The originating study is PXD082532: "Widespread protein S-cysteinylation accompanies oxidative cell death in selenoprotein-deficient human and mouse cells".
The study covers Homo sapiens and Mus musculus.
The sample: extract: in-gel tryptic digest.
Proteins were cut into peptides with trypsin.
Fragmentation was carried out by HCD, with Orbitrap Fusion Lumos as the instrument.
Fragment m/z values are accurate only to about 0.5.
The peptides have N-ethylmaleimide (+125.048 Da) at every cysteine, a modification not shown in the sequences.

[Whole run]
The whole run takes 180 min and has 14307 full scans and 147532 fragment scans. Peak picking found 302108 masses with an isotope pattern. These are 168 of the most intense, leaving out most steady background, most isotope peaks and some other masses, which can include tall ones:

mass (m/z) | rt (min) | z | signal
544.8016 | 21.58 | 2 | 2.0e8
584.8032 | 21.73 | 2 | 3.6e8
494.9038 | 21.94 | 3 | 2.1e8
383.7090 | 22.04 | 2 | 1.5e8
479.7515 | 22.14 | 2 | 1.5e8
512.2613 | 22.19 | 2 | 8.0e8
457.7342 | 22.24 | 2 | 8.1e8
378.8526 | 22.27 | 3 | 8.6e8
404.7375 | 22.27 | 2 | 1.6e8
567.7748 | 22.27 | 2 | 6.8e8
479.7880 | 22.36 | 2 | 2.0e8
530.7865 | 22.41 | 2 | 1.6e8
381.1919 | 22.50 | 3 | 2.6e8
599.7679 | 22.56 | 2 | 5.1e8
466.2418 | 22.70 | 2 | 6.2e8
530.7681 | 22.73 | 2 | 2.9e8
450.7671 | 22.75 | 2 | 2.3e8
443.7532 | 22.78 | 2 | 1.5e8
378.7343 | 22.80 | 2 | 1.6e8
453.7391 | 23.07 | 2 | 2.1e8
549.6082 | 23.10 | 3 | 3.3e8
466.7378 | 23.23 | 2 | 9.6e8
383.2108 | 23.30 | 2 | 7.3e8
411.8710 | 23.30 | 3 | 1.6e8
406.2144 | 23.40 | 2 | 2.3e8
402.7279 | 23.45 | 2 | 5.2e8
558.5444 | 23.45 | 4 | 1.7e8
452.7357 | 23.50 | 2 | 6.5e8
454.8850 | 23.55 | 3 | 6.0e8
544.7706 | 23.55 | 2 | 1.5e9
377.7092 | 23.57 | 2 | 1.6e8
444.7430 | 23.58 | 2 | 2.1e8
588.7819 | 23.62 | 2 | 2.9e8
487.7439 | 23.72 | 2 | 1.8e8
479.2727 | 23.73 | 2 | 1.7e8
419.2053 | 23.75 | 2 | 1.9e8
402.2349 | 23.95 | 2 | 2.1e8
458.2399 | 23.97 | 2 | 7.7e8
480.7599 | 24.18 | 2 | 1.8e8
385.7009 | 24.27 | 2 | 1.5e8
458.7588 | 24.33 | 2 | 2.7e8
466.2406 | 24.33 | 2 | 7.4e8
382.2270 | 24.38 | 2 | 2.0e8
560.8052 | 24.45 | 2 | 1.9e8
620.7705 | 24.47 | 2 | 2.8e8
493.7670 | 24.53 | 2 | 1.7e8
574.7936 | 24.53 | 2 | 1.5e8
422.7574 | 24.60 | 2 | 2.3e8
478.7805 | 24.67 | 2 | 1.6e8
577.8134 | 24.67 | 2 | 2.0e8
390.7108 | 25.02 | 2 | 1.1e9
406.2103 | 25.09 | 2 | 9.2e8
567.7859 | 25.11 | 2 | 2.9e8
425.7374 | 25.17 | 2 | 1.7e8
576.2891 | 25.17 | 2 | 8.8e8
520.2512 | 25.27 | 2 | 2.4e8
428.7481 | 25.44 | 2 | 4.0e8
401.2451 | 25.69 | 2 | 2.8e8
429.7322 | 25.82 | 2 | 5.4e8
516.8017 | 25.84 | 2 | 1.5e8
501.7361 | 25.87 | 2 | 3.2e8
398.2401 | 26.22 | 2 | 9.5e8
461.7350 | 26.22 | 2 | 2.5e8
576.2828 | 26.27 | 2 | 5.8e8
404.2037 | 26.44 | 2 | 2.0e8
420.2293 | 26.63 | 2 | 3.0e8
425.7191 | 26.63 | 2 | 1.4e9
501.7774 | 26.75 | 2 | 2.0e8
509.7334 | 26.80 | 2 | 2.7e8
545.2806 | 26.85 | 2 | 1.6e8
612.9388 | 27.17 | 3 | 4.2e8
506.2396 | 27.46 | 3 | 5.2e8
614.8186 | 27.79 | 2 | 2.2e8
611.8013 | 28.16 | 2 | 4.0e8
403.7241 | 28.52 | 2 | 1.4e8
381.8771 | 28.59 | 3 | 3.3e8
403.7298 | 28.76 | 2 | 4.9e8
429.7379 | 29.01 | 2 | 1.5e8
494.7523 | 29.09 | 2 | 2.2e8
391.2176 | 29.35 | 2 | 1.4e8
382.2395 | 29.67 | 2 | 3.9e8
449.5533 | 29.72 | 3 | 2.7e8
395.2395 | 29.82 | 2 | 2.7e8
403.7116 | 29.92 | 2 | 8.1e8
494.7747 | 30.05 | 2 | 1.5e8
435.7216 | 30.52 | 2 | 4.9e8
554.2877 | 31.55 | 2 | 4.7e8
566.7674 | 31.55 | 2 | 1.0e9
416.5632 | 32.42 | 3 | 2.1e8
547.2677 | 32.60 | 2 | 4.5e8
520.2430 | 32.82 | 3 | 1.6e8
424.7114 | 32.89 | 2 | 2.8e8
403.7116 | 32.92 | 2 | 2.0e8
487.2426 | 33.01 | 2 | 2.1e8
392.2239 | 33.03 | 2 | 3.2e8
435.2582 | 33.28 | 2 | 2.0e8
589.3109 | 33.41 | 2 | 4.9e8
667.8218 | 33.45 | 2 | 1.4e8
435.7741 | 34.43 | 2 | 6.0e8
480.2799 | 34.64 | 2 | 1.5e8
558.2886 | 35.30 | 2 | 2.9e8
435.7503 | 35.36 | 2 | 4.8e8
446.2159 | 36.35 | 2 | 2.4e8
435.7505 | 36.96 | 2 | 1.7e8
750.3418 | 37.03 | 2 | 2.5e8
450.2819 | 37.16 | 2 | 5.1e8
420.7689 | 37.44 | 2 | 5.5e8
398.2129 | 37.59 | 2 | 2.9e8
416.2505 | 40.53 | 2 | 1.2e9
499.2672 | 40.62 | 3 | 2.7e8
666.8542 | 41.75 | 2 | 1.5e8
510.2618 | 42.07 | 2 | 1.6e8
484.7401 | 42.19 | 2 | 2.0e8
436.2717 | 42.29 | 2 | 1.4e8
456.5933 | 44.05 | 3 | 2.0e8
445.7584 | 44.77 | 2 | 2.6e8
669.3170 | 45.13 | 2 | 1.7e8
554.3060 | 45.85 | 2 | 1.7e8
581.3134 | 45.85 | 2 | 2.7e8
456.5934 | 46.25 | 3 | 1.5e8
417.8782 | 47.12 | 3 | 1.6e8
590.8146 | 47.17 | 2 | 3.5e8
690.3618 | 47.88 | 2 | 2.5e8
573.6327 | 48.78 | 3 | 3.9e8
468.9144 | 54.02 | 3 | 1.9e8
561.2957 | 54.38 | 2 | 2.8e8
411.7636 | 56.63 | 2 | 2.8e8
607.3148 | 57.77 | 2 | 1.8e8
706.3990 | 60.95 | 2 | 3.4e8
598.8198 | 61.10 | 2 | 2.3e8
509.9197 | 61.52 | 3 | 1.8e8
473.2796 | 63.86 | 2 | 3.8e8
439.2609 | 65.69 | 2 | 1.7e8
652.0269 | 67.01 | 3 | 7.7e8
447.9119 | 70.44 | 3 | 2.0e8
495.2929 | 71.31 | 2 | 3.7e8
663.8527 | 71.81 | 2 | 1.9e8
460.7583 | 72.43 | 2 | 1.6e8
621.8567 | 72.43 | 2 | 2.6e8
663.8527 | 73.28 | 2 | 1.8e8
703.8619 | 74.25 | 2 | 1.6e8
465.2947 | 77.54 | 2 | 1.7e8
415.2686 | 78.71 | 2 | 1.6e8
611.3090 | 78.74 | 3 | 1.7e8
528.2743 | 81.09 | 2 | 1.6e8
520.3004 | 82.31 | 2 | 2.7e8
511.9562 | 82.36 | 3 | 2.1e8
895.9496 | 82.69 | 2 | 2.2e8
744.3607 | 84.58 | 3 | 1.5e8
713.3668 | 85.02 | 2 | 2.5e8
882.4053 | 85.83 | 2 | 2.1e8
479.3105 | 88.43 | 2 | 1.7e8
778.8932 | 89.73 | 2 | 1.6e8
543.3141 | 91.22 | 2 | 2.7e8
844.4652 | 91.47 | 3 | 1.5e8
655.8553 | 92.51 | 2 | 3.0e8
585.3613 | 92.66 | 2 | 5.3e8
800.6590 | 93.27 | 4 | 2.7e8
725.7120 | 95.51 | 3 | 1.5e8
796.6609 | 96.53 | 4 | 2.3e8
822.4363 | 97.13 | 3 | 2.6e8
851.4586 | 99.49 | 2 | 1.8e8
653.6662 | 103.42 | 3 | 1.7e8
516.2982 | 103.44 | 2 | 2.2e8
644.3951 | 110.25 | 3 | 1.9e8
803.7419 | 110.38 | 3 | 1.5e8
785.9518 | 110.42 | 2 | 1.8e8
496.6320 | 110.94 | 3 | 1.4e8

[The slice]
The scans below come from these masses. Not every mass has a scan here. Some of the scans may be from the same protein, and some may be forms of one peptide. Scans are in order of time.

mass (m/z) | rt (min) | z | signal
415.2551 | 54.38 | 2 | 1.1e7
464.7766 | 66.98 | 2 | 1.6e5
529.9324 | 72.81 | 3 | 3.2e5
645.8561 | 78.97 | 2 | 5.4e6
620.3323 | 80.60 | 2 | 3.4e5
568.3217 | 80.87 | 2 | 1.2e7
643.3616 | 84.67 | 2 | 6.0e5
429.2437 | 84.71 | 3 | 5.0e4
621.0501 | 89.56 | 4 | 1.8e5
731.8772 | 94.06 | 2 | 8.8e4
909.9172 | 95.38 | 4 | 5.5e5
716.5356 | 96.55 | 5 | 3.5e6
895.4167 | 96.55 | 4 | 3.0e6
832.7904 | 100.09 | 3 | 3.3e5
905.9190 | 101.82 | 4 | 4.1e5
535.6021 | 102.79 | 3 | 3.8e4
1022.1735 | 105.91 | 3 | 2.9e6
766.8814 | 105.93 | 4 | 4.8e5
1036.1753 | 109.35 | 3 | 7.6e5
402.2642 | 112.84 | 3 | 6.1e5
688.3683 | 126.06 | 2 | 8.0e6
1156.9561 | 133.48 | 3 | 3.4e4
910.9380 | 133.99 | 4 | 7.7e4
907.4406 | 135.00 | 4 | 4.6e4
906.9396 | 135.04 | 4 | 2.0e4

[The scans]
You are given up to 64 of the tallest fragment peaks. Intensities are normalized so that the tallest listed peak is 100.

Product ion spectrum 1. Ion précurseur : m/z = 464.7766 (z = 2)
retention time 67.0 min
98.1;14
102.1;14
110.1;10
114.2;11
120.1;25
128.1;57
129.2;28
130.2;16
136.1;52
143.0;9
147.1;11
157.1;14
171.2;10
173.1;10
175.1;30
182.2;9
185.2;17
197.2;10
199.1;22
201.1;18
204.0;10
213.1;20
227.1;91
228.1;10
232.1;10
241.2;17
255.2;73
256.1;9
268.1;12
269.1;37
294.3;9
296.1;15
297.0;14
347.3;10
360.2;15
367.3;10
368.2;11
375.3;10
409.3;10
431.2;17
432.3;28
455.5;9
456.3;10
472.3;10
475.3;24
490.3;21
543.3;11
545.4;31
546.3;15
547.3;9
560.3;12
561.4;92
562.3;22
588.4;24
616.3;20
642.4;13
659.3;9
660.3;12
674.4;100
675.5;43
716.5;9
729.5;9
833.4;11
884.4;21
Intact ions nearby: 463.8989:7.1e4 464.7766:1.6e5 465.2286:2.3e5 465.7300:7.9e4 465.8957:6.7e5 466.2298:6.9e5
Peptide call: unassigned

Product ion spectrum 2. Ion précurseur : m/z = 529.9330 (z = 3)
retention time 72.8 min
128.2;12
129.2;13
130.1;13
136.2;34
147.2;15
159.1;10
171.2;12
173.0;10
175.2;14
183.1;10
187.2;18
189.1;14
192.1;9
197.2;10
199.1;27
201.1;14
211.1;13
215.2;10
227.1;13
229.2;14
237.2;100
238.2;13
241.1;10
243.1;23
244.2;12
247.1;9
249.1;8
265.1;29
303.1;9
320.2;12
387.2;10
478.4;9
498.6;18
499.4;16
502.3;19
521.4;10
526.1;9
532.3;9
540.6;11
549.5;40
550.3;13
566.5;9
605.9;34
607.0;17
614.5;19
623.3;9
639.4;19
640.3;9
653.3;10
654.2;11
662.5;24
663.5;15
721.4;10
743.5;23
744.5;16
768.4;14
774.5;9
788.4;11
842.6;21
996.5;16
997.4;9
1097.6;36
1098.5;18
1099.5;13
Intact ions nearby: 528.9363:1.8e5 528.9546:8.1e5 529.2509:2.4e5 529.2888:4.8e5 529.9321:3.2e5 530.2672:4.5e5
Peptide call: TYILTCEHDVLR
Assignment confidence: very high
Lower-ranked matches: none close
Source protein: Neutral cholesterol ester hydrolase 1 (NCEH1, Q6PIU2, Homo sapiens)
Fragment matches: y1 at 175.2; y3 at 387.2; y4 at 502.3; y5 at 639.4; y5++ at 320.2; y6 at 768.4; y7 at 996.5; y8 at 1097.6; y8++ at 549.5; y9++ at 605.9; y10++ at 662.5; b2 at 265.1; b2-H2O at 247.1; a2 at 237.2; imm. Y at 136.2; y5 iso1 at 640.3; y7 iso1 at 997.4; y8 iso1 at 1098.5

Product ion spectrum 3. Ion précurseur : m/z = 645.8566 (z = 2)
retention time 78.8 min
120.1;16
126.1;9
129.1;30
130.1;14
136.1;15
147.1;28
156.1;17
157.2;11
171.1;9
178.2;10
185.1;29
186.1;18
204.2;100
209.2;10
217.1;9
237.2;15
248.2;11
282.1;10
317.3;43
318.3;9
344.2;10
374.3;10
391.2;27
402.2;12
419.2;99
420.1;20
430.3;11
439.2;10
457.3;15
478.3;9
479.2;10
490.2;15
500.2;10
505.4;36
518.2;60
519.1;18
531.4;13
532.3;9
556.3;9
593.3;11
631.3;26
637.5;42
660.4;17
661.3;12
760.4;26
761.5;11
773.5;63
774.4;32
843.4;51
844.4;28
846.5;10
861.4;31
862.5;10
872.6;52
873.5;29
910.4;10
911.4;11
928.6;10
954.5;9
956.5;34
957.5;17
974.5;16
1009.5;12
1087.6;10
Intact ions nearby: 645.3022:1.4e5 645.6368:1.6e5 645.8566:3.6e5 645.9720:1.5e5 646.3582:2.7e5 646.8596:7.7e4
Peptide call: APVIDIGIANTGK, carrying a sodium ion in place of a proton (+21.982 Da) at an undetermined site
Assignment confidence: high
Lower-ranked matches: none close
Source protein: Transducin beta-like protein 2 (TBL2, Q9Y4P3, Homo sapiens)
Fragment matches: y1 at 147.1; y2 at 204.2; y4 at 419.2; y5 at 490.2; y7 at 660.4; y8 at 773.5; y9 at 910.4; b5 at 518.2; b6 at 631.3; b9 at 872.6; b11 at 1087.6; y1-H2O at 129.1; y4-NH3 at 402.2; b5-H2O at 500.2; y4 iso1 at 420.1; b5 iso1 at 519.1; y8 iso1 at 774.4; b9 iso1 at 873.5

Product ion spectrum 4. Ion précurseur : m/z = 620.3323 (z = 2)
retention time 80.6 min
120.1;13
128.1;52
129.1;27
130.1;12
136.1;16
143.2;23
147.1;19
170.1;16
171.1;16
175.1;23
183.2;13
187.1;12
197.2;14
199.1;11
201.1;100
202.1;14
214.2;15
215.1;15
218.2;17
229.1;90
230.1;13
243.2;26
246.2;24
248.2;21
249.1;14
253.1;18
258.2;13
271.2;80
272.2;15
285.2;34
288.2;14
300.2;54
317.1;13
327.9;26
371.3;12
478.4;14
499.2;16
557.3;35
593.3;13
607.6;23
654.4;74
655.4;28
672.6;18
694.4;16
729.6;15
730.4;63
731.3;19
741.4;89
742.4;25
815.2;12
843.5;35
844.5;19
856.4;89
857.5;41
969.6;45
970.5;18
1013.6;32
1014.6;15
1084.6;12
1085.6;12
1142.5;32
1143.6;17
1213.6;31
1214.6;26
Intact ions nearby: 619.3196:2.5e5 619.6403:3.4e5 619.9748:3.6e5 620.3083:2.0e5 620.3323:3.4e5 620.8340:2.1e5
Peptide call: (pyro)-QTSPLGSSLPAAK
Assignment confidence: very high
Lower-ranked matches: none close
Source protein: Transmembrane protein 131-like (TMEM131L, A2VDJ0, Homo sapiens)
Fragment matches: y1 at 147.1; y2 at 218.2; y8 at 730.4; y9 at 843.5; b3 at 300.2; b7 at 654.4; b8 at 741.4; y3-H2O at 271.2; y8 iso1 at 731.3; b8 iso1 at 742.4; y9 iso1 at 844.5

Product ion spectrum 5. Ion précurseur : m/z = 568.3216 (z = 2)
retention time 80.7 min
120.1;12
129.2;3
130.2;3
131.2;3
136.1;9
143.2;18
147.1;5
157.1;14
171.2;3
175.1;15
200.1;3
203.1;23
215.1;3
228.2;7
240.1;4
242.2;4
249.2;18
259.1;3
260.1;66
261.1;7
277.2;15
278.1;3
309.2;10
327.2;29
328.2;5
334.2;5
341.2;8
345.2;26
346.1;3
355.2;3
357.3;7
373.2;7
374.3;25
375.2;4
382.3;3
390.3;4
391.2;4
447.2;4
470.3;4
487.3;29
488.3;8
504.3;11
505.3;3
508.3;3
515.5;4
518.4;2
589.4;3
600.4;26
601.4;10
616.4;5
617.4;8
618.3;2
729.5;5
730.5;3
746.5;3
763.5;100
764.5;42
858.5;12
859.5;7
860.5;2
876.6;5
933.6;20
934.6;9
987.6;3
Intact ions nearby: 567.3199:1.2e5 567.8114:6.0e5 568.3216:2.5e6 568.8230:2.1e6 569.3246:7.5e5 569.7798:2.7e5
Peptide call: SDGIYIINLK
Assignment confidence: high
Lower-ranked matches: none close
Source protein: Small ribosomal subunit protein uS2 (RPSA, P08865, Homo sapiens) (or a close relative)
Fragment matches: y1 at 147.1; y3 at 374.3; y4 at 487.3; y5 at 600.4; y6 at 763.5; y6++ at 382.3; y8 at 933.6; b2 at 203.1; b4 at 373.2; y1-H2O at 129.2; y3-NH3 at 357.3; y4-NH3 at 470.3; y6-NH3 at 746.5; b4-H2O at 355.2; a2 at 175.1; a4 at 345.2; a5 at 508.3; b3 or y2 at 260.1; b8-H2O or y7-H2O at 858.5; imm. Y at 136.1; y3 iso1 at 375.2; y4 iso1 at 488.3; y5 iso1 at 601.4; y6 iso1 at 764.5; y8 iso1 at 934.6

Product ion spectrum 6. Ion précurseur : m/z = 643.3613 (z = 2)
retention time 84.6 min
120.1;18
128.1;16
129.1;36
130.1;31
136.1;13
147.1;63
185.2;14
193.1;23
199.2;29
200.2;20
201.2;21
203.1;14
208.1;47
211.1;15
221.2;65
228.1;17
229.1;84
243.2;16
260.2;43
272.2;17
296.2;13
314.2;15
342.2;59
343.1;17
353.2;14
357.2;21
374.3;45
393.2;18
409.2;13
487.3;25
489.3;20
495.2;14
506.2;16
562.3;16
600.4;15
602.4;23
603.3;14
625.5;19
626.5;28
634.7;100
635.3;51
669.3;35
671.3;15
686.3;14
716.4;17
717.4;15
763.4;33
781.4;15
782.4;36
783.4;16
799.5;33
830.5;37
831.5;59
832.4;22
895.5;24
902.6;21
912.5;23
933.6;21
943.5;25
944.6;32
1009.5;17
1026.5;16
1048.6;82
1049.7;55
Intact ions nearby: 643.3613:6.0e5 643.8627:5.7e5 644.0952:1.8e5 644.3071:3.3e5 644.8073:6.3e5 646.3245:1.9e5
Relative to scan 5, this peptide measures about 150.08 Da heavier. Shared peaks include that scan's y1, y3, y4, y5, y6 and y8. Moved by the same mass: that scan's b2 to 353.2 (b3 here).
Peptide call: KSDGIYIINLK, carrying a sodium ion in place of a proton (+21.982 Da) at an undetermined site
Assignment confidence: high
Lower-ranked matches: none close
Source protein: Small ribosomal subunit protein uS2 (RPSA, P08865, Homo sapiens) (or a close relative)
Fragment matches: y1 at 147.1; y2 at 260.2; y3 at 374.3; y4 at 487.3; y5 at 600.4; y6 at 763.4; y8 at 933.6; b3 at 353.2; b6 at 686.3; b7 at 799.5; b8 at 912.5; b9 at 1026.5; y1-H2O at 129.1; y2-NH3 at 243.2; y3-NH3 at 357.2; b2-NH3 at 199.2; b4-NH3 at 393.2; b5-NH3 at 506.2; b6-NH3 at 669.3; b7-H2O at 781.4; b7-NH3 at 782.4; b8-NH3 at 895.5; b9-NH3 at 1009.5; a5 at 495.2; prec-H2O++ at 634.7; imm. Y at 136.1; b7-NH3 iso1 at 783.4

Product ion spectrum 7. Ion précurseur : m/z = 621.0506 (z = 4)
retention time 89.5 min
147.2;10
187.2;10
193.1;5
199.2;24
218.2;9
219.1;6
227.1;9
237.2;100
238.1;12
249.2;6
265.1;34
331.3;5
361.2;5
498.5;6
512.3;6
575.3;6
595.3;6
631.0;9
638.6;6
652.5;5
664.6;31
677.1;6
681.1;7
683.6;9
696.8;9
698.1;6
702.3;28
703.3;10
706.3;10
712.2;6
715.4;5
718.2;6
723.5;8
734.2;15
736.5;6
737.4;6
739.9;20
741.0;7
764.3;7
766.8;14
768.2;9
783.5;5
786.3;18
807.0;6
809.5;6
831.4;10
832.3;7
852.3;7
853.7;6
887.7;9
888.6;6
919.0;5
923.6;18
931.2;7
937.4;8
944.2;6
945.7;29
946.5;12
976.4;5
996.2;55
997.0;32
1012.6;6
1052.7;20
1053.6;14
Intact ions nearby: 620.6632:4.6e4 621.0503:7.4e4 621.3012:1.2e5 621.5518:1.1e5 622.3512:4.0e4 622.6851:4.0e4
Compared with scan 2, this peptide measures about 893.40 Da heavier. Shared peaks include that scan's b2. Moved by the same mass, divided by the ion's charge: that scan's y5++ to 766.8 (y13++ here), y8++ to 996.2 (y16++ here), y9++ to 1052.7 (y17++ here).
Peptide call: TYILTCEHDVLRDDGIMYAK
Assignment confidence: very high
Lower-ranked matches: none close
Source protein: Neutral cholesterol ester hydrolase 1 (NCEH1, Q6PIU2, Homo sapiens)
Fragment matches: y1 at 147.2; y2 at 218.2; y4 at 512.3; y13++ at 766.8; y14++ at 831.4; y15++ at 945.7; y15+++ at 631.0; y16++ at 996.2; y16+++ at 664.6; y17++ at 1052.7; y17+++ at 702.3; y18+++ at 739.9; b2 at 265.1; a2 at 237.2

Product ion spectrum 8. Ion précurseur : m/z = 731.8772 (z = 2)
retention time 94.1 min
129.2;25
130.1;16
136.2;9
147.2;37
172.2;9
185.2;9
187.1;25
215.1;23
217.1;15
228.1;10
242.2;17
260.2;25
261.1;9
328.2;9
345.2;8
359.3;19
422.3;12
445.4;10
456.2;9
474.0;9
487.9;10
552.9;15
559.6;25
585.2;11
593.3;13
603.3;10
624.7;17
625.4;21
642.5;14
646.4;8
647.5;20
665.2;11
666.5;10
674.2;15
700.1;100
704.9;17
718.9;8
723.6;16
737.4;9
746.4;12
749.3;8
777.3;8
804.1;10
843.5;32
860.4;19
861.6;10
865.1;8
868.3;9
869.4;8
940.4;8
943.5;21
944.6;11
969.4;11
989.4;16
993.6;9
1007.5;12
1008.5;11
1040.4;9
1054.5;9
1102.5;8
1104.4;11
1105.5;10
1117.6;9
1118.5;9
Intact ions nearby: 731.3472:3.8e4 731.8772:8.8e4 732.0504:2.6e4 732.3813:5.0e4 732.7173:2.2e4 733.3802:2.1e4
Peptide call: DVLQM(ox)KEEDVLK
Assignment confidence: very high
Lower-ranked matches: none close
Source protein: Small ribosomal subunit protein uS2 (RPSA, P08865, Homo sapiens) (or a close relative)
Fragment matches: y1 at 147.2; y2 at 260.2; y3 at 359.3; y8 at 1007.5; b2 at 215.1; b3 at 328.2; b4 at 456.2; b8 at 989.4; b9 at 1104.4; y1-H2O at 129.2; y2-H2O at 242.2; y9-H2O at 1117.6; a2 at 187.1; b5 or y5 at 603.3; y7-NH3 or b7-NH3 at 843.5; b7 or y7 at 860.4

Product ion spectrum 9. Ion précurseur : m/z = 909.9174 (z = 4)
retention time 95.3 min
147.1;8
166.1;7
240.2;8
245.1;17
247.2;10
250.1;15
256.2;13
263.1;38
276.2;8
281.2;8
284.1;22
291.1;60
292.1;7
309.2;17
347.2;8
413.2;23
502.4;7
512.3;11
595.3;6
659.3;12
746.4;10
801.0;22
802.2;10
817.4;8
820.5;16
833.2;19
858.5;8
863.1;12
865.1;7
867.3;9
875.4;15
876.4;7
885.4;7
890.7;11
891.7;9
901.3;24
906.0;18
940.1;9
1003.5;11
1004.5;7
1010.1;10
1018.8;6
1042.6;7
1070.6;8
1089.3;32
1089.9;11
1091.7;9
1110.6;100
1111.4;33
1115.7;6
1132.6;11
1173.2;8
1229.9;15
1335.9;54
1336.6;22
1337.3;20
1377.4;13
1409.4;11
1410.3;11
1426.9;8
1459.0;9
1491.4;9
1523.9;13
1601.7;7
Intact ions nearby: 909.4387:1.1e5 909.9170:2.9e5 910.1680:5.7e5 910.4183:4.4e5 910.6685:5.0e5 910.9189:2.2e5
Peptide call: (ac)-EHPWEVM(ox)PDLYFYRDPEEIEKEEQAAAEK
Assignment confidence: moderate
Lower-ranked matches: none close
Source protein: Small ribosomal subunit protein uS2 (RPSA, P08865, Homo sapiens) (or a close relative), if the peptide is right
Fragment matches: y1 at 147.1; y2 at 276.2; y3 at 347.2; y5++ at 245.1; y7 at 746.4; y8 at 875.4; y9 at 1003.5; y9++ at 502.4; y10 at 1132.6; y14++ at 801.0; y18++ at 1091.7; y19++ at 1173.2; y20++ at 1229.9; y22++ at 1335.9; y23++ at 1409.4; y23+++ at 940.1; y24++ at 1459.0; y27+++ at 1110.6; b2 at 309.2; b6 at 820.5; b15++ at 1018.8; b2-H2O at 291.1; a2 at 281.2; y15++ or y21+++ at 858.5; y8 iso1 at 876.4; y9 iso1 at 1004.5

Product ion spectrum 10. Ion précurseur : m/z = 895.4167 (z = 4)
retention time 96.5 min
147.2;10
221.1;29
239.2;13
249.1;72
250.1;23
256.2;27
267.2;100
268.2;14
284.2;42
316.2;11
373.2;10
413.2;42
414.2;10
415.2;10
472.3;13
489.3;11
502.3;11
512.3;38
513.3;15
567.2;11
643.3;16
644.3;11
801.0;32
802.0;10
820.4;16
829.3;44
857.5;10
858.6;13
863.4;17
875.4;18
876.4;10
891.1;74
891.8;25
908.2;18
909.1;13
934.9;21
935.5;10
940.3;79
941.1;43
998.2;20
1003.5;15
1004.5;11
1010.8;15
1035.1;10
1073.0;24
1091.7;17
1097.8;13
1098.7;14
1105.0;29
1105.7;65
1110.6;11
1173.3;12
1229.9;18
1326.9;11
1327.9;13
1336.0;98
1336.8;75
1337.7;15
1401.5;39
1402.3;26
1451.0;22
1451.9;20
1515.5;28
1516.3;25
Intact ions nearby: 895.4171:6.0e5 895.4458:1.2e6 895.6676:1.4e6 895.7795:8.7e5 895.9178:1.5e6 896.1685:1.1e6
Peptide call: EHPWEVMPDLYFYRDPEEIEKEEQAAAEK
Assignment confidence: very high
Lower-ranked matches: none close
Source protein: Small ribosomal subunit protein uS2 (RPSA, P08865, Homo sapiens) (or a close relative)
Fragment matches: y1 at 147.2; y5 at 489.3; y8 at 875.4; y9 at 1003.5; y9++ at 502.3; y14++ at 801.0; y18++ at 1091.7; y19++ at 1173.3; y20++ at 1229.9; y20+++ at 820.4; y22++ at 1336.0; y23++ at 1401.5; y24++ at 1451.0; y25++ at 1515.5; y25+++ at 1010.8; y27+++ at 1105.0; b2 at 267.2; y5-NH3 at 472.3; y22-H2O++ at 1326.9; b2-H2O at 249.1; a2 at 239.2; y15++ or y21+++ at 858.6; y8 iso1 at 876.4; y9 iso1 at 1004.5

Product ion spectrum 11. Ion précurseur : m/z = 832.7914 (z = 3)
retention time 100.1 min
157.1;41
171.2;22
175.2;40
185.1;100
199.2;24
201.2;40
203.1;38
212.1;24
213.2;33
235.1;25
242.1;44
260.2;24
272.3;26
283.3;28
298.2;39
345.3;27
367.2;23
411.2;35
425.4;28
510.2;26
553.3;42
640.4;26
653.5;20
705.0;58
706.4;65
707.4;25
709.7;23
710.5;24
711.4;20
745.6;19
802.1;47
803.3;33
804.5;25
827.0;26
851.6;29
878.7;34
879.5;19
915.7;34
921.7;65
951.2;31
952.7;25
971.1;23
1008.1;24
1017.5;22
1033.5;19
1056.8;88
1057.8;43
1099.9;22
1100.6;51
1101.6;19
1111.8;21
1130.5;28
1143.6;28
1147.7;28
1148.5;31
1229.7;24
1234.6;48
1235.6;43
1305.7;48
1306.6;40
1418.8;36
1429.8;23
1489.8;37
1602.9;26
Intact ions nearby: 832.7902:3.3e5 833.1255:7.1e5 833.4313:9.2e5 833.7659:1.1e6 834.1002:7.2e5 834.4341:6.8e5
Peptide call: LALSPNAQVLALASGSSIHLYNTR
Assignment confidence: very high
Lower-ranked matches: none close
Source protein: Transducin beta-like protein 2 (TBL2, Q9Y4P3, Homo sapiens)
Fragment matches: y1 at 175.2; y4 at 553.3; y10 at 1147.7; y11 at 1234.6; y12 at 1305.7; y12++ at 653.5; y13 at 1418.8; y13++ at 709.7; y14 at 1489.8; y14++ at 745.6; y15 at 1602.9; y15++ at 802.1; y16++ at 851.6; y17++ at 915.7; y18++ at 951.2; y19++ at 1008.1; y20++ at 1056.8; y20+++ at 705.0; y21++ at 1099.9; b2 at 185.1; b3 at 298.2; y10-NH3 at 1130.5; b4-H2O at 367.2; y1-H2O or a2 at 157.1; prec-H2O+++ at 827.0; y11 iso1 at 1235.6; y12 iso1 at 1306.6

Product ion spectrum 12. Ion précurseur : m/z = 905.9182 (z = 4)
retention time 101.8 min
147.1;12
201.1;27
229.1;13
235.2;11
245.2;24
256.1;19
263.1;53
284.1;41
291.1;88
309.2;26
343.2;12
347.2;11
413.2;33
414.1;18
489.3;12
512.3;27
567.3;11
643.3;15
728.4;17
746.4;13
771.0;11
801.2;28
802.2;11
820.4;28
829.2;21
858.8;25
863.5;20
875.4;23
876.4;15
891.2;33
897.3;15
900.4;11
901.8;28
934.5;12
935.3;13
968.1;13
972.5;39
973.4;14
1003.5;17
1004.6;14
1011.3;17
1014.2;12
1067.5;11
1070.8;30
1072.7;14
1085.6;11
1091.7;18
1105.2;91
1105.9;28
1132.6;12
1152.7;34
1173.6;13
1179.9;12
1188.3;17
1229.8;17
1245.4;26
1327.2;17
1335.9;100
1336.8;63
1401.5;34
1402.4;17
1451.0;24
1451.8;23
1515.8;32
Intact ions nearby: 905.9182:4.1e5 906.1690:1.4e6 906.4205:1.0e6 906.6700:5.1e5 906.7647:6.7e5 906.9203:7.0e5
Peptide call: (ac)-EHPWEVMPDLYFYRDPEEIEKEEQAAAEK
Assignment confidence: low
Lower-ranked matches: none close
Source protein: Small ribosomal subunit protein uS2 (RPSA, P08865, Homo sapiens) (or a close relative), if the peptide is right
Fragment matches: y1 at 147.1; y3 at 347.2; y5 at 489.3; y5++ at 245.2; y7 at 746.4; y8 at 875.4; y9 at 1003.5; y10 at 1132.6; y14++ at 801.2; y18++ at 1091.7; y20++ at 1229.8; y22++ at 1335.9; y22+++ at 891.2; y23++ at 1401.5; y24++ at 1451.0; y26+++ at 1072.7; y27+++ at 1105.2; b2 at 309.2; b6 at 820.4; b15++ at 1011.3; b2-H2O at 291.1; y7-H2O or y18+++ at 728.4; y15++ or y21+++ at 858.8; b19++ or y11 at 1245.4; prec-H2O++++ at 901.8; y8 iso1 at 876.4

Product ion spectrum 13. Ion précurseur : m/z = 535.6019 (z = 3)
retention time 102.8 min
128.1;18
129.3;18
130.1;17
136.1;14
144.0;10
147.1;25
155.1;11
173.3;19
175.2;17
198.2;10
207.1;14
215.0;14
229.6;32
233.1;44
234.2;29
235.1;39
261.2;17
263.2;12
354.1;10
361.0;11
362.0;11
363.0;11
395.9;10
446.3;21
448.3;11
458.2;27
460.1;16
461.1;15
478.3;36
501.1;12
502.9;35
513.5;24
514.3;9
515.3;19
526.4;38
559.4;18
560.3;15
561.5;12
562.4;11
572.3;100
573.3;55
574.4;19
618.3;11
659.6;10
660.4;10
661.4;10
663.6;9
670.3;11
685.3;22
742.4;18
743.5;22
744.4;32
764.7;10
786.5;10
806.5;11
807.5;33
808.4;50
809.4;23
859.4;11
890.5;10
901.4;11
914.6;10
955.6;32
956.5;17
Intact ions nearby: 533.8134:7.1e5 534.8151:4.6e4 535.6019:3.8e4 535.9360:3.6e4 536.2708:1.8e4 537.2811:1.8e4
Peptide call: DFQSILDTLGGPGER
Assignment confidence: very high
Lower-ranked matches: none close
Source protein: UPF0415 protein C7orf25 (C7orf25, Q9BPX7, Homo sapiens) (or a close relative)
Fragment matches: y1 at 175.2; y3 at 361.0; y4 at 458.2; y4++ at 229.6; y5 at 515.3; y6 at 572.3; y7 at 685.3; y8 at 786.5; y9 at 901.4; b2 at 263.2; b4 at 478.3; b4-H2O at 460.1; a2 at 235.1

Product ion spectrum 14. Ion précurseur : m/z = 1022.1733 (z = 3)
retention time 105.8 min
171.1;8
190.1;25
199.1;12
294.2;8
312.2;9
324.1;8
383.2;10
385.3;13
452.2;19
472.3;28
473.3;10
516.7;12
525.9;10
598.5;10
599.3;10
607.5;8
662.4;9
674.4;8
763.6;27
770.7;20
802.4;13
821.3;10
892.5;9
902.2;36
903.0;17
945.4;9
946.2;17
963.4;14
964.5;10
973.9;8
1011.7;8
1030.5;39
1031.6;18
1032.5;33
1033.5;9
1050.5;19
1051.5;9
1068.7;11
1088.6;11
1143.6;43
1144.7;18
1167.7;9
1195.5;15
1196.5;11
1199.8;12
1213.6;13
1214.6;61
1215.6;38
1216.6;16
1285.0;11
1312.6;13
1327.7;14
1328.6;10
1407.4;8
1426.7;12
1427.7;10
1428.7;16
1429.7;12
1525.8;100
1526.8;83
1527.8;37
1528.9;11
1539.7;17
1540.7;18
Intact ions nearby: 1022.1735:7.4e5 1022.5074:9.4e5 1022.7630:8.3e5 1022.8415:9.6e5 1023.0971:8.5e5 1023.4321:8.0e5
Peptide call: ADHQPLTEASYVNLPTIALCNTDSPLR
Assignment confidence: very high
Lower-ranked matches: none close
Source protein: Small ribosomal subunit protein uS2 (RPSA, P08865, Homo sapiens) (or a close relative)
Fragment matches: y3 at 385.3; y4 at 472.3; y5++ at 294.2; y7 at 802.4; y8 at 1030.5; y9 at 1143.6; y10 at 1214.6; y11 at 1327.7; y12 at 1428.7; y13 at 1525.8; y13++ at 763.6; b3 at 324.1; b4 at 452.2; b6 at 662.4; b8 at 892.5; b9 at 963.4; b10 at 1050.5; b10++ at 525.9; b11 at 1213.6; b11++ at 607.5; b12 at 1312.6; b13 at 1426.7; b14 at 1539.7; b14++ at 770.7; b9-H2O at 945.4; b10-H2O at 1032.5; b11-H2O at 1195.5; y4 iso1 at 473.3; b9 iso1 at 964.5; y8 iso1 at 1031.6; y9 iso1 at 1144.7; y10 iso1 at 1215.6; y11 iso1 at 1328.6; b13 iso1 at 1427.7; y12 iso1 at 1429.7; y13 iso1 at 1526.8; b14 iso1 at 1540.7

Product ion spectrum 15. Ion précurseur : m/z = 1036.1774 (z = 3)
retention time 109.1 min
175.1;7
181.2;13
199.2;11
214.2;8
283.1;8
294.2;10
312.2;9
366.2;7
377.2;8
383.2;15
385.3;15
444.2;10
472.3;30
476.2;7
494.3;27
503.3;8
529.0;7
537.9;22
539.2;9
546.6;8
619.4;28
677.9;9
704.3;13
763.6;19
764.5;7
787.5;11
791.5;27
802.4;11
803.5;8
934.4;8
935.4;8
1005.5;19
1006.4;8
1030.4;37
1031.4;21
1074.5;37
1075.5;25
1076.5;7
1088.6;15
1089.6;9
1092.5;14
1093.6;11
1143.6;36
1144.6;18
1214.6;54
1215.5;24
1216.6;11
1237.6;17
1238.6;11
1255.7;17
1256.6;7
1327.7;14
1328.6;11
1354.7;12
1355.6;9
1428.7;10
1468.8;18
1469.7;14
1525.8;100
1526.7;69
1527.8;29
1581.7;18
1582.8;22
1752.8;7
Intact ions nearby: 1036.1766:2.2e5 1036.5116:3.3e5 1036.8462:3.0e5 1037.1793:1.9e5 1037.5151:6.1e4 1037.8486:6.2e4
Against scan 14, this peptide measures about 42.01 Da heavier. Recurring here: that scan's y5++, y7, y9, y10, y11, y12, y13 and y13++. Shifted by that mass: that scan's b3 to 366.2, b4 to 494.3, b6 to 704.3, b8 to 934.4, b9 to 1005.5.
Peptide call: (ac)-ADHQPLTEASYVNLPTIALCNTDSPLR
Assignment confidence: moderate
Lower-ranked matches: none close
Source protein: Small ribosomal subunit protein uS2 (RPSA, P08865, Homo sapiens) (or a close relative), if the peptide is right
Fragment matches: y1 at 175.1; y3 at 385.3; y4 at 472.3; y5++ at 294.2; y7 at 802.4; y9 at 1143.6; y10 at 1214.6; y11 at 1327.7; y12 at 1428.7; y13 at 1525.8; y13++ at 763.6; y15 at 1752.8; b3 at 366.2; b4 at 494.3; b6 at 704.3; b8 at 934.4; b9 at 1005.5; b9++ at 503.3; b10 at 1092.5; b11 at 1255.7; b12 at 1354.7; b12++ at 677.9; b13 at 1468.8; b14 at 1581.7; b14++ at 791.5; b4-H2O at 476.2; b7-H2O at 787.5; b10-H2O at 1074.5; b11-H2O at 1237.6; b9 iso1 at 1006.4; b10 iso1 at 1093.6; y9 iso1 at 1144.6; y10 iso1 at 1215.5; b11 iso1 at 1256.6; y11 iso1 at 1328.6; b12 iso1 at 1355.6; b13 iso1 at 1469.7; y13 iso1 at 1526.7; b14 iso1 at 1582.8

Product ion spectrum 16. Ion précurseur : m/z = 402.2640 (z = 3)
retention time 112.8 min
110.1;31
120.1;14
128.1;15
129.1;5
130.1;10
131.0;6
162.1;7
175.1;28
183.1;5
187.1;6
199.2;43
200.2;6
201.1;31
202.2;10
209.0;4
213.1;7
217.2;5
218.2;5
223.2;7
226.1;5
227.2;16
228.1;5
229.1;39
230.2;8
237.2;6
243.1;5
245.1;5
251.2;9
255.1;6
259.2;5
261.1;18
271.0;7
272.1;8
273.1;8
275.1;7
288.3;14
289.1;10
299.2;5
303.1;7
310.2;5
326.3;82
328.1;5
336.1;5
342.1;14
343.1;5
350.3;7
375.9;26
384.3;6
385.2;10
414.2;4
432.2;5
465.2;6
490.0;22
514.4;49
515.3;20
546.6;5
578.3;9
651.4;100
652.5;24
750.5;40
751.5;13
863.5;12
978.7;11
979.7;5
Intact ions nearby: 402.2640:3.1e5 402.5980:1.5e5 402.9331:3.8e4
Peptide call: IIDLVHLLLR
Assignment confidence: very high
Lower-ranked matches: none close
Source protein: Melanoma-associated antigen 11 (MAGEA11, P43364, Homo sapiens)
Fragment matches: y1 at 175.1; y2 at 288.3; y3++ at 201.1; y4 at 514.4; y5 at 651.4; y5++ at 326.3; y6 at 750.5; y6++ at 375.9; y6+++ at 251.2; y7 at 863.5; y7++ at 432.2; y8 at 978.7; y8++ at 490.0; y9++ at 546.6; b2 at 227.2; b3 at 342.1; y3-NH3 at 384.3; a2 at 199.2; imm. H at 110.1; y4 iso1 at 515.3; y5 iso1 at 652.5; y6 iso1 at 751.5; y8 iso1 at 979.7

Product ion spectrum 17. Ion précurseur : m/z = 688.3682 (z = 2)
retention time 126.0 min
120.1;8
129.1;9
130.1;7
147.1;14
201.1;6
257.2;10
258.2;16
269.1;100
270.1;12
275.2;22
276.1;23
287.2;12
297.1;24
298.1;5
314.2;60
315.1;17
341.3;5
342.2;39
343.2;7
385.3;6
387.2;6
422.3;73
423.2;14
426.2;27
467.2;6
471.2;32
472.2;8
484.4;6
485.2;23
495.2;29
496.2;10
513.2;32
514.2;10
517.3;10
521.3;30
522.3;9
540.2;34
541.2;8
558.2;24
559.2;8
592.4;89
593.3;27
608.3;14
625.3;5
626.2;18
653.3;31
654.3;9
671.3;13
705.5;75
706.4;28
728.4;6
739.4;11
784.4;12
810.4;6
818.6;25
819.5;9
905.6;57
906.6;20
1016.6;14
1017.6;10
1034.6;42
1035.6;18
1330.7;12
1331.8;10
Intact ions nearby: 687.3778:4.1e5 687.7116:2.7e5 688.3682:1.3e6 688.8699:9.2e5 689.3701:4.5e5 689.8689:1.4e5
Peptide call: CIESLIAVFQK
Assignment confidence: very high
Lower-ranked matches: none close
Source protein: Protein S100-A11 (S100A11, P31949, Homo sapiens)
Fragment matches: y1 at 147.1; y2 at 275.2; y3 at 422.3; y4 at 521.3; y5 at 592.4; y6 at 705.5; y7 at 818.6; y8 at 905.6; y9 at 1034.6; b2 at 342.2; b3 at 471.2; b4 at 558.2; b5 at 671.3; b6 at 784.4; y1-H2O at 129.1; y2-H2O at 257.2; y2-NH3 at 258.2; y9-H2O at 1016.6; b4-H2O at 540.2; b5-H2O at 653.3; a1 at 201.1; a2 at 314.2; imm. F at 120.1; y3 iso1 at 423.2; b3 iso1 at 472.2; y4 iso1 at 522.3; b4-H2O iso1 at 541.2; b4 iso1 at 559.2; y5 iso1 at 593.3; b5-H2O iso1 at 654.3; y6 iso1 at 706.4; y7 iso1 at 819.5; y8 iso1 at 906.6; y9 iso1 at 1035.6

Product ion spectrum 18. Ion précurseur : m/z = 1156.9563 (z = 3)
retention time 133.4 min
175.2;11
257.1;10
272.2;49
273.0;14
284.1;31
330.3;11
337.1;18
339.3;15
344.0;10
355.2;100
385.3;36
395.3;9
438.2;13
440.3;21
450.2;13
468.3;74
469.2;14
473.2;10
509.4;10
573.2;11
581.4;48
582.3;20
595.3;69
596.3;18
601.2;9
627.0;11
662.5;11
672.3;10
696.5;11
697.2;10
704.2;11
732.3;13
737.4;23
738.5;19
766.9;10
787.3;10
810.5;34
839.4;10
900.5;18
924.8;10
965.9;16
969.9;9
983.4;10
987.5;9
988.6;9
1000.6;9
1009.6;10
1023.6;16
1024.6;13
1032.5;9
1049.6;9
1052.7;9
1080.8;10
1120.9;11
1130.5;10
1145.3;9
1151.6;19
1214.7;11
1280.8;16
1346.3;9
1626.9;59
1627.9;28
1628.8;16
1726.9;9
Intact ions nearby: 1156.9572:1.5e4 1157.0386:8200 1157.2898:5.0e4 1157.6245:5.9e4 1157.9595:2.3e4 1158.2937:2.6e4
Peptide call: (ac)-LQALIYPVLQALDFNTPSYQQNVNTPILPR
Assignment confidence: high
Lower-ranked matches: none close
Source protein: Neutral cholesterol ester hydrolase 1 (NCEH1, Q6PIU2, Homo sapiens)
Fragment matches: y1 at 175.2; y2 at 272.2; y3 at 385.3; y5 at 595.3; y6 at 696.5; y7 at 810.5; y9 at 1023.6; y10 at 1151.6; y14 at 1626.9; y18++ at 1052.7; b2 at 284.1; b3 at 355.2; b4 at 468.3; b5 at 581.4; b11++ at 627.0; b22++ at 1280.8; b4-H2O at 450.2; b21-H2O++ at 1214.7; a4 at 440.3; b4 iso1 at 469.2; b5 iso1 at 582.3; y5 iso1 at 596.3; y9 iso1 at 1024.6

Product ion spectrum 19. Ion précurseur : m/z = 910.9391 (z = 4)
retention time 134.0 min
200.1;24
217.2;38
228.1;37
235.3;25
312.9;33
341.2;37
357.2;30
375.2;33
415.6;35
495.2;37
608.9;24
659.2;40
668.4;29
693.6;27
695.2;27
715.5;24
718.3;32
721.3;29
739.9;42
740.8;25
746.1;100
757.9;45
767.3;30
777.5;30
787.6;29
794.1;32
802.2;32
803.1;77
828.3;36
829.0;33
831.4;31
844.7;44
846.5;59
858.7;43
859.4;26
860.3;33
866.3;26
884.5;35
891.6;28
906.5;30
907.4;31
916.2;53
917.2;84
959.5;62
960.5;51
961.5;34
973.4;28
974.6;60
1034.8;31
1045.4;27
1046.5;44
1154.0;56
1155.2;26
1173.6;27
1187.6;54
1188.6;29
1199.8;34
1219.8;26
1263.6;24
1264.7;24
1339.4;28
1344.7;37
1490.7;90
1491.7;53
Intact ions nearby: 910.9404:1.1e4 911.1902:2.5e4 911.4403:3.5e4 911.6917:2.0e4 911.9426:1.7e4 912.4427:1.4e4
Peptide call: KLDTNSDGQLDFSEFLNLIGGLAM(ox)ACHDSFLK
Assignment confidence: very high
Lower-ranked matches: none close
Source protein: Protein S100-A11 (S100A11, P31949, Homo sapiens)
Fragment matches: y7 at 974.6; y8 at 1045.4; y10 at 1263.6; y13 at 1490.7; y15++ at 859.4; y16++ at 916.2; y18++ at 1046.5; y20++ at 1154.0; b3 at 357.2; b6 at 659.2; b8 at 831.4; b9 at 959.5; b11 at 1187.6; y13++ or y6 at 746.1; b11 iso1 at 1188.6; y10 iso1 at 1264.7

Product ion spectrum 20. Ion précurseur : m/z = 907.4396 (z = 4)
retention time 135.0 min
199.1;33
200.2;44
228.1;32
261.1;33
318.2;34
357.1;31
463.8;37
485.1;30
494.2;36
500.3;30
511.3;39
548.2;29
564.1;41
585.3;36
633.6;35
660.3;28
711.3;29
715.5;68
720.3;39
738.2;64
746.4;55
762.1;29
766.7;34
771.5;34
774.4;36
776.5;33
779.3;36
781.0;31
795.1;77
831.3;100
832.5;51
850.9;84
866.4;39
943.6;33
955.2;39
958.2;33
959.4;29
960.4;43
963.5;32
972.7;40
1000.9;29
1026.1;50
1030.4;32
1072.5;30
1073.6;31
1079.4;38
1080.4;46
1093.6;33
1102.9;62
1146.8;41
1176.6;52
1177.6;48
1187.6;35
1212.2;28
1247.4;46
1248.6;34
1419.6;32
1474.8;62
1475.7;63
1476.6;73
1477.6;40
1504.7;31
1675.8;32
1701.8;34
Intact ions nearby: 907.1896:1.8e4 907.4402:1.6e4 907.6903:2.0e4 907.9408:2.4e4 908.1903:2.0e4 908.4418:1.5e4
Peptide call: KLDTNSDGQLDFSEFLN(deam)LIGGLAMACHDSFLK isolated at M+1
Assignment confidence: low
Lower-ranked matches: KLDTNSDGQLDFSEFLNLIGGLAMACHDSFLK isolated at M+2, low
Deamidation and a 13C precursor both add about 1 Da.
Source protein: Protein S100-A11 (S100A11, P31949, Homo sapiens)
Fragment matches for the first candidate: y4 at 494.2; y6 at 746.4; y9 at 1176.6; y10 at 1247.4; y13 at 1474.8; y19++ at 1102.9; y20++ at 1146.8; b3 at 357.1; b7 at 774.4; b8 at 831.3; b10 at 1072.5; b11 at 1187.6; b13++ at 711.3; b17++ at 963.5; b27-NH3+++ or b27-H2O+++ at 1000.9; y9 iso1 at 1177.6; y10 iso1 at 1248.6; y13 iso1 at 1475.7

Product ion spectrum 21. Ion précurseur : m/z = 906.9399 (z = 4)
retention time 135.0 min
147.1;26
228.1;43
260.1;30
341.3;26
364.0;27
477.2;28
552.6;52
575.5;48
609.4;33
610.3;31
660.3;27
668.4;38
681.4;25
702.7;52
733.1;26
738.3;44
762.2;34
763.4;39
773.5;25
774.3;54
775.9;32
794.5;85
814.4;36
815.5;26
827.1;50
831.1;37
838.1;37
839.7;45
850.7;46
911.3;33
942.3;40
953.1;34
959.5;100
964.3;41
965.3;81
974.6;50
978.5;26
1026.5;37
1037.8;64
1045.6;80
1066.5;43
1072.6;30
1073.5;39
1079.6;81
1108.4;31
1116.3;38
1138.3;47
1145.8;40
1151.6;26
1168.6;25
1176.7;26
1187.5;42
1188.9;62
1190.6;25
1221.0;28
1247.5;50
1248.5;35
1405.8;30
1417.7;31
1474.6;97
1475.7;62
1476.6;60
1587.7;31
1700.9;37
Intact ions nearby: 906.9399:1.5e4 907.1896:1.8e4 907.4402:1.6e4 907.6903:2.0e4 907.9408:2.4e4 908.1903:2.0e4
Relative to scan 19, the neutral mass is about 16.00 Da lighter. Recurring here: that scan's b9, b11, y7 and y8. Shifted by that mass: that scan's y10 to 1247.5, y13 to 1474.6.
Peptide call: KLDTNSDGQLDFSEFLNLIGGLAMACHDSFLK
Assignment confidence: very high
Lower-ranked matches: none close
Source protein: Protein S100-A11 (S100A11, P31949, Homo sapiens)
Fragment matches: y1 at 147.1; y2 at 260.1; y5 at 609.4; y7 at 974.6; y8 at 1045.6; y10 at 1247.5; y12 at 1417.7; y13 at 1474.6; y14 at 1587.7; y14++ at 794.5; y15 at 1700.9; b7 at 774.3; b9 at 959.5; b10 at 1072.6; b11 at 1187.5; b14++ at 775.9; b29+++ at 1073.5; y4-NH3 at 477.2; b8-NH3 at 814.4; y10 iso1 at 1248.5; y13 iso1 at 1475.7

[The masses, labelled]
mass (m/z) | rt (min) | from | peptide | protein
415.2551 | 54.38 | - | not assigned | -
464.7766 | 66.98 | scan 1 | not assigned | -
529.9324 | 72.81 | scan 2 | TYILTCEHDVLR | NCEH1
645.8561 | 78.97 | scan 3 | APVIDIGIANTGK with a sodium ion in place of a proton (+21.982 Da); the site is not settled | TBL2
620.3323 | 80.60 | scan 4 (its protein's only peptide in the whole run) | (pyro)-QTSPLGSSLPAAK | TMEM131L (rests on one peptide)
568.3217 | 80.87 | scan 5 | SDGIYIINLK | RPSA (or a close relative)
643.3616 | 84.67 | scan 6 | KSDGIYIINLK with a sodium ion in place of a proton (+21.982 Da) (unlocalised) | RPSA (or a close relative)
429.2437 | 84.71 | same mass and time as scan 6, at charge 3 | KSDGIYIINLK and a sodium ion in place of a proton (+21.982 Da), position not fixed by the fragments | RPSA (or a close relative)
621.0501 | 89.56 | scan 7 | TYILTCEHDVLRDDGIMYAK | NCEH1
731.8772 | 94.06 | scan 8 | DVLQM(ox)KEEDVLK | RPSA (or a close relative)
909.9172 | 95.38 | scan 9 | (ac)-EHPWEVM(ox)PDLYFYRDPEEIEKEEQAAAEK (uncertain) | RPSA (or a close relative), if the peptide is right
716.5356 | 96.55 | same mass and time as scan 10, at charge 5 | EHPWEVMPDLYFYRDPEEIEKEEQAAAEK | RPSA (or a close relative)
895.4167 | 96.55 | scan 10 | EHPWEVMPDLYFYRDPEEIEKEEQAAAEK | RPSA (or a close relative)
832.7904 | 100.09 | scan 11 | LALSPNAQVLALASGSSIHLYNTR | TBL2
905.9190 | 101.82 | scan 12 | (ac)-EHPWEVMPDLYFYRDPEEIEKEEQAAAEK (only a guess) | RPSA (or a close relative), if the peptide is right
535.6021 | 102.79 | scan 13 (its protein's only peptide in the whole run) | DFQSILDTLGGPGER | C7orf25 (or a close relative) (rests on one peptide)
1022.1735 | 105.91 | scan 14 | ADHQPLTEASYVNLPTIALCNTDSPLR | RPSA (or a close relative)
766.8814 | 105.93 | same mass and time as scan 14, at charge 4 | ADHQPLTEASYVNLPTIALCNTDSPLR | RPSA (or a close relative)
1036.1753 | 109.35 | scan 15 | (ac)-ADHQPLTEASYVNLPTIALCNTDSPLR (uncertain) | RPSA (or a close relative), if the peptide is right
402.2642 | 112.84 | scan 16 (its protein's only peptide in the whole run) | IIDLVHLLLR | MAGEA11 (rests on one peptide)
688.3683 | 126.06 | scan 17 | CIESLIAVFQK | S100A11
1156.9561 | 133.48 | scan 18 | (ac)-LQALIYPVLQALDFNTPSYQQNVNTPILPR | NCEH1
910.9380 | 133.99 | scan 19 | KLDTNSDGQLDFSEFLNLIGGLAM(ox)ACHDSFLK | S100A11
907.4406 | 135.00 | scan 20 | KLDTNSDGQLDFSEFLN(deam)LIGGLAMACHDSFLK isolated at M+1 (uncertain) | S100A11
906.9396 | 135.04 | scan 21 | KLDTNSDGQLDFSEFLNLIGGLAMACHDSFLK | S100A11

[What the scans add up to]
- Scans 2, 7 and 18: 3 peptides of Neutral cholesterol ester hydrolase 1 (NCEH1, Q6PIU2, Homo sapiens). These scans cover residues 216-245 and 340-359 of its 408 residues.
- Scans 3 and 11: 2 peptides of Transducin beta-like protein 2 (TBL2, Q9Y4P3, Homo sapiens). These scans cover residues 189-201 and 337-360 of its 447 residues.
- Scans 5, 6, 8, 10 and 14: 5 peptides of Small ribosomal subunit protein uS2 (RPSA, P08865, Homo sapiens). These scans cover residues 6-17, 42-52, 129-155 and 192-220 of its 295 residues. Each could also come from a close relative. Scans 9, 12 and 15 may belong here too.
- Scans 17, 19, 20 and 21: 2 peptides of Protein S100-A11 (S100A11, P31949, Homo sapiens). These scans cover residues 13-23 and 66-97 of its 105 residues.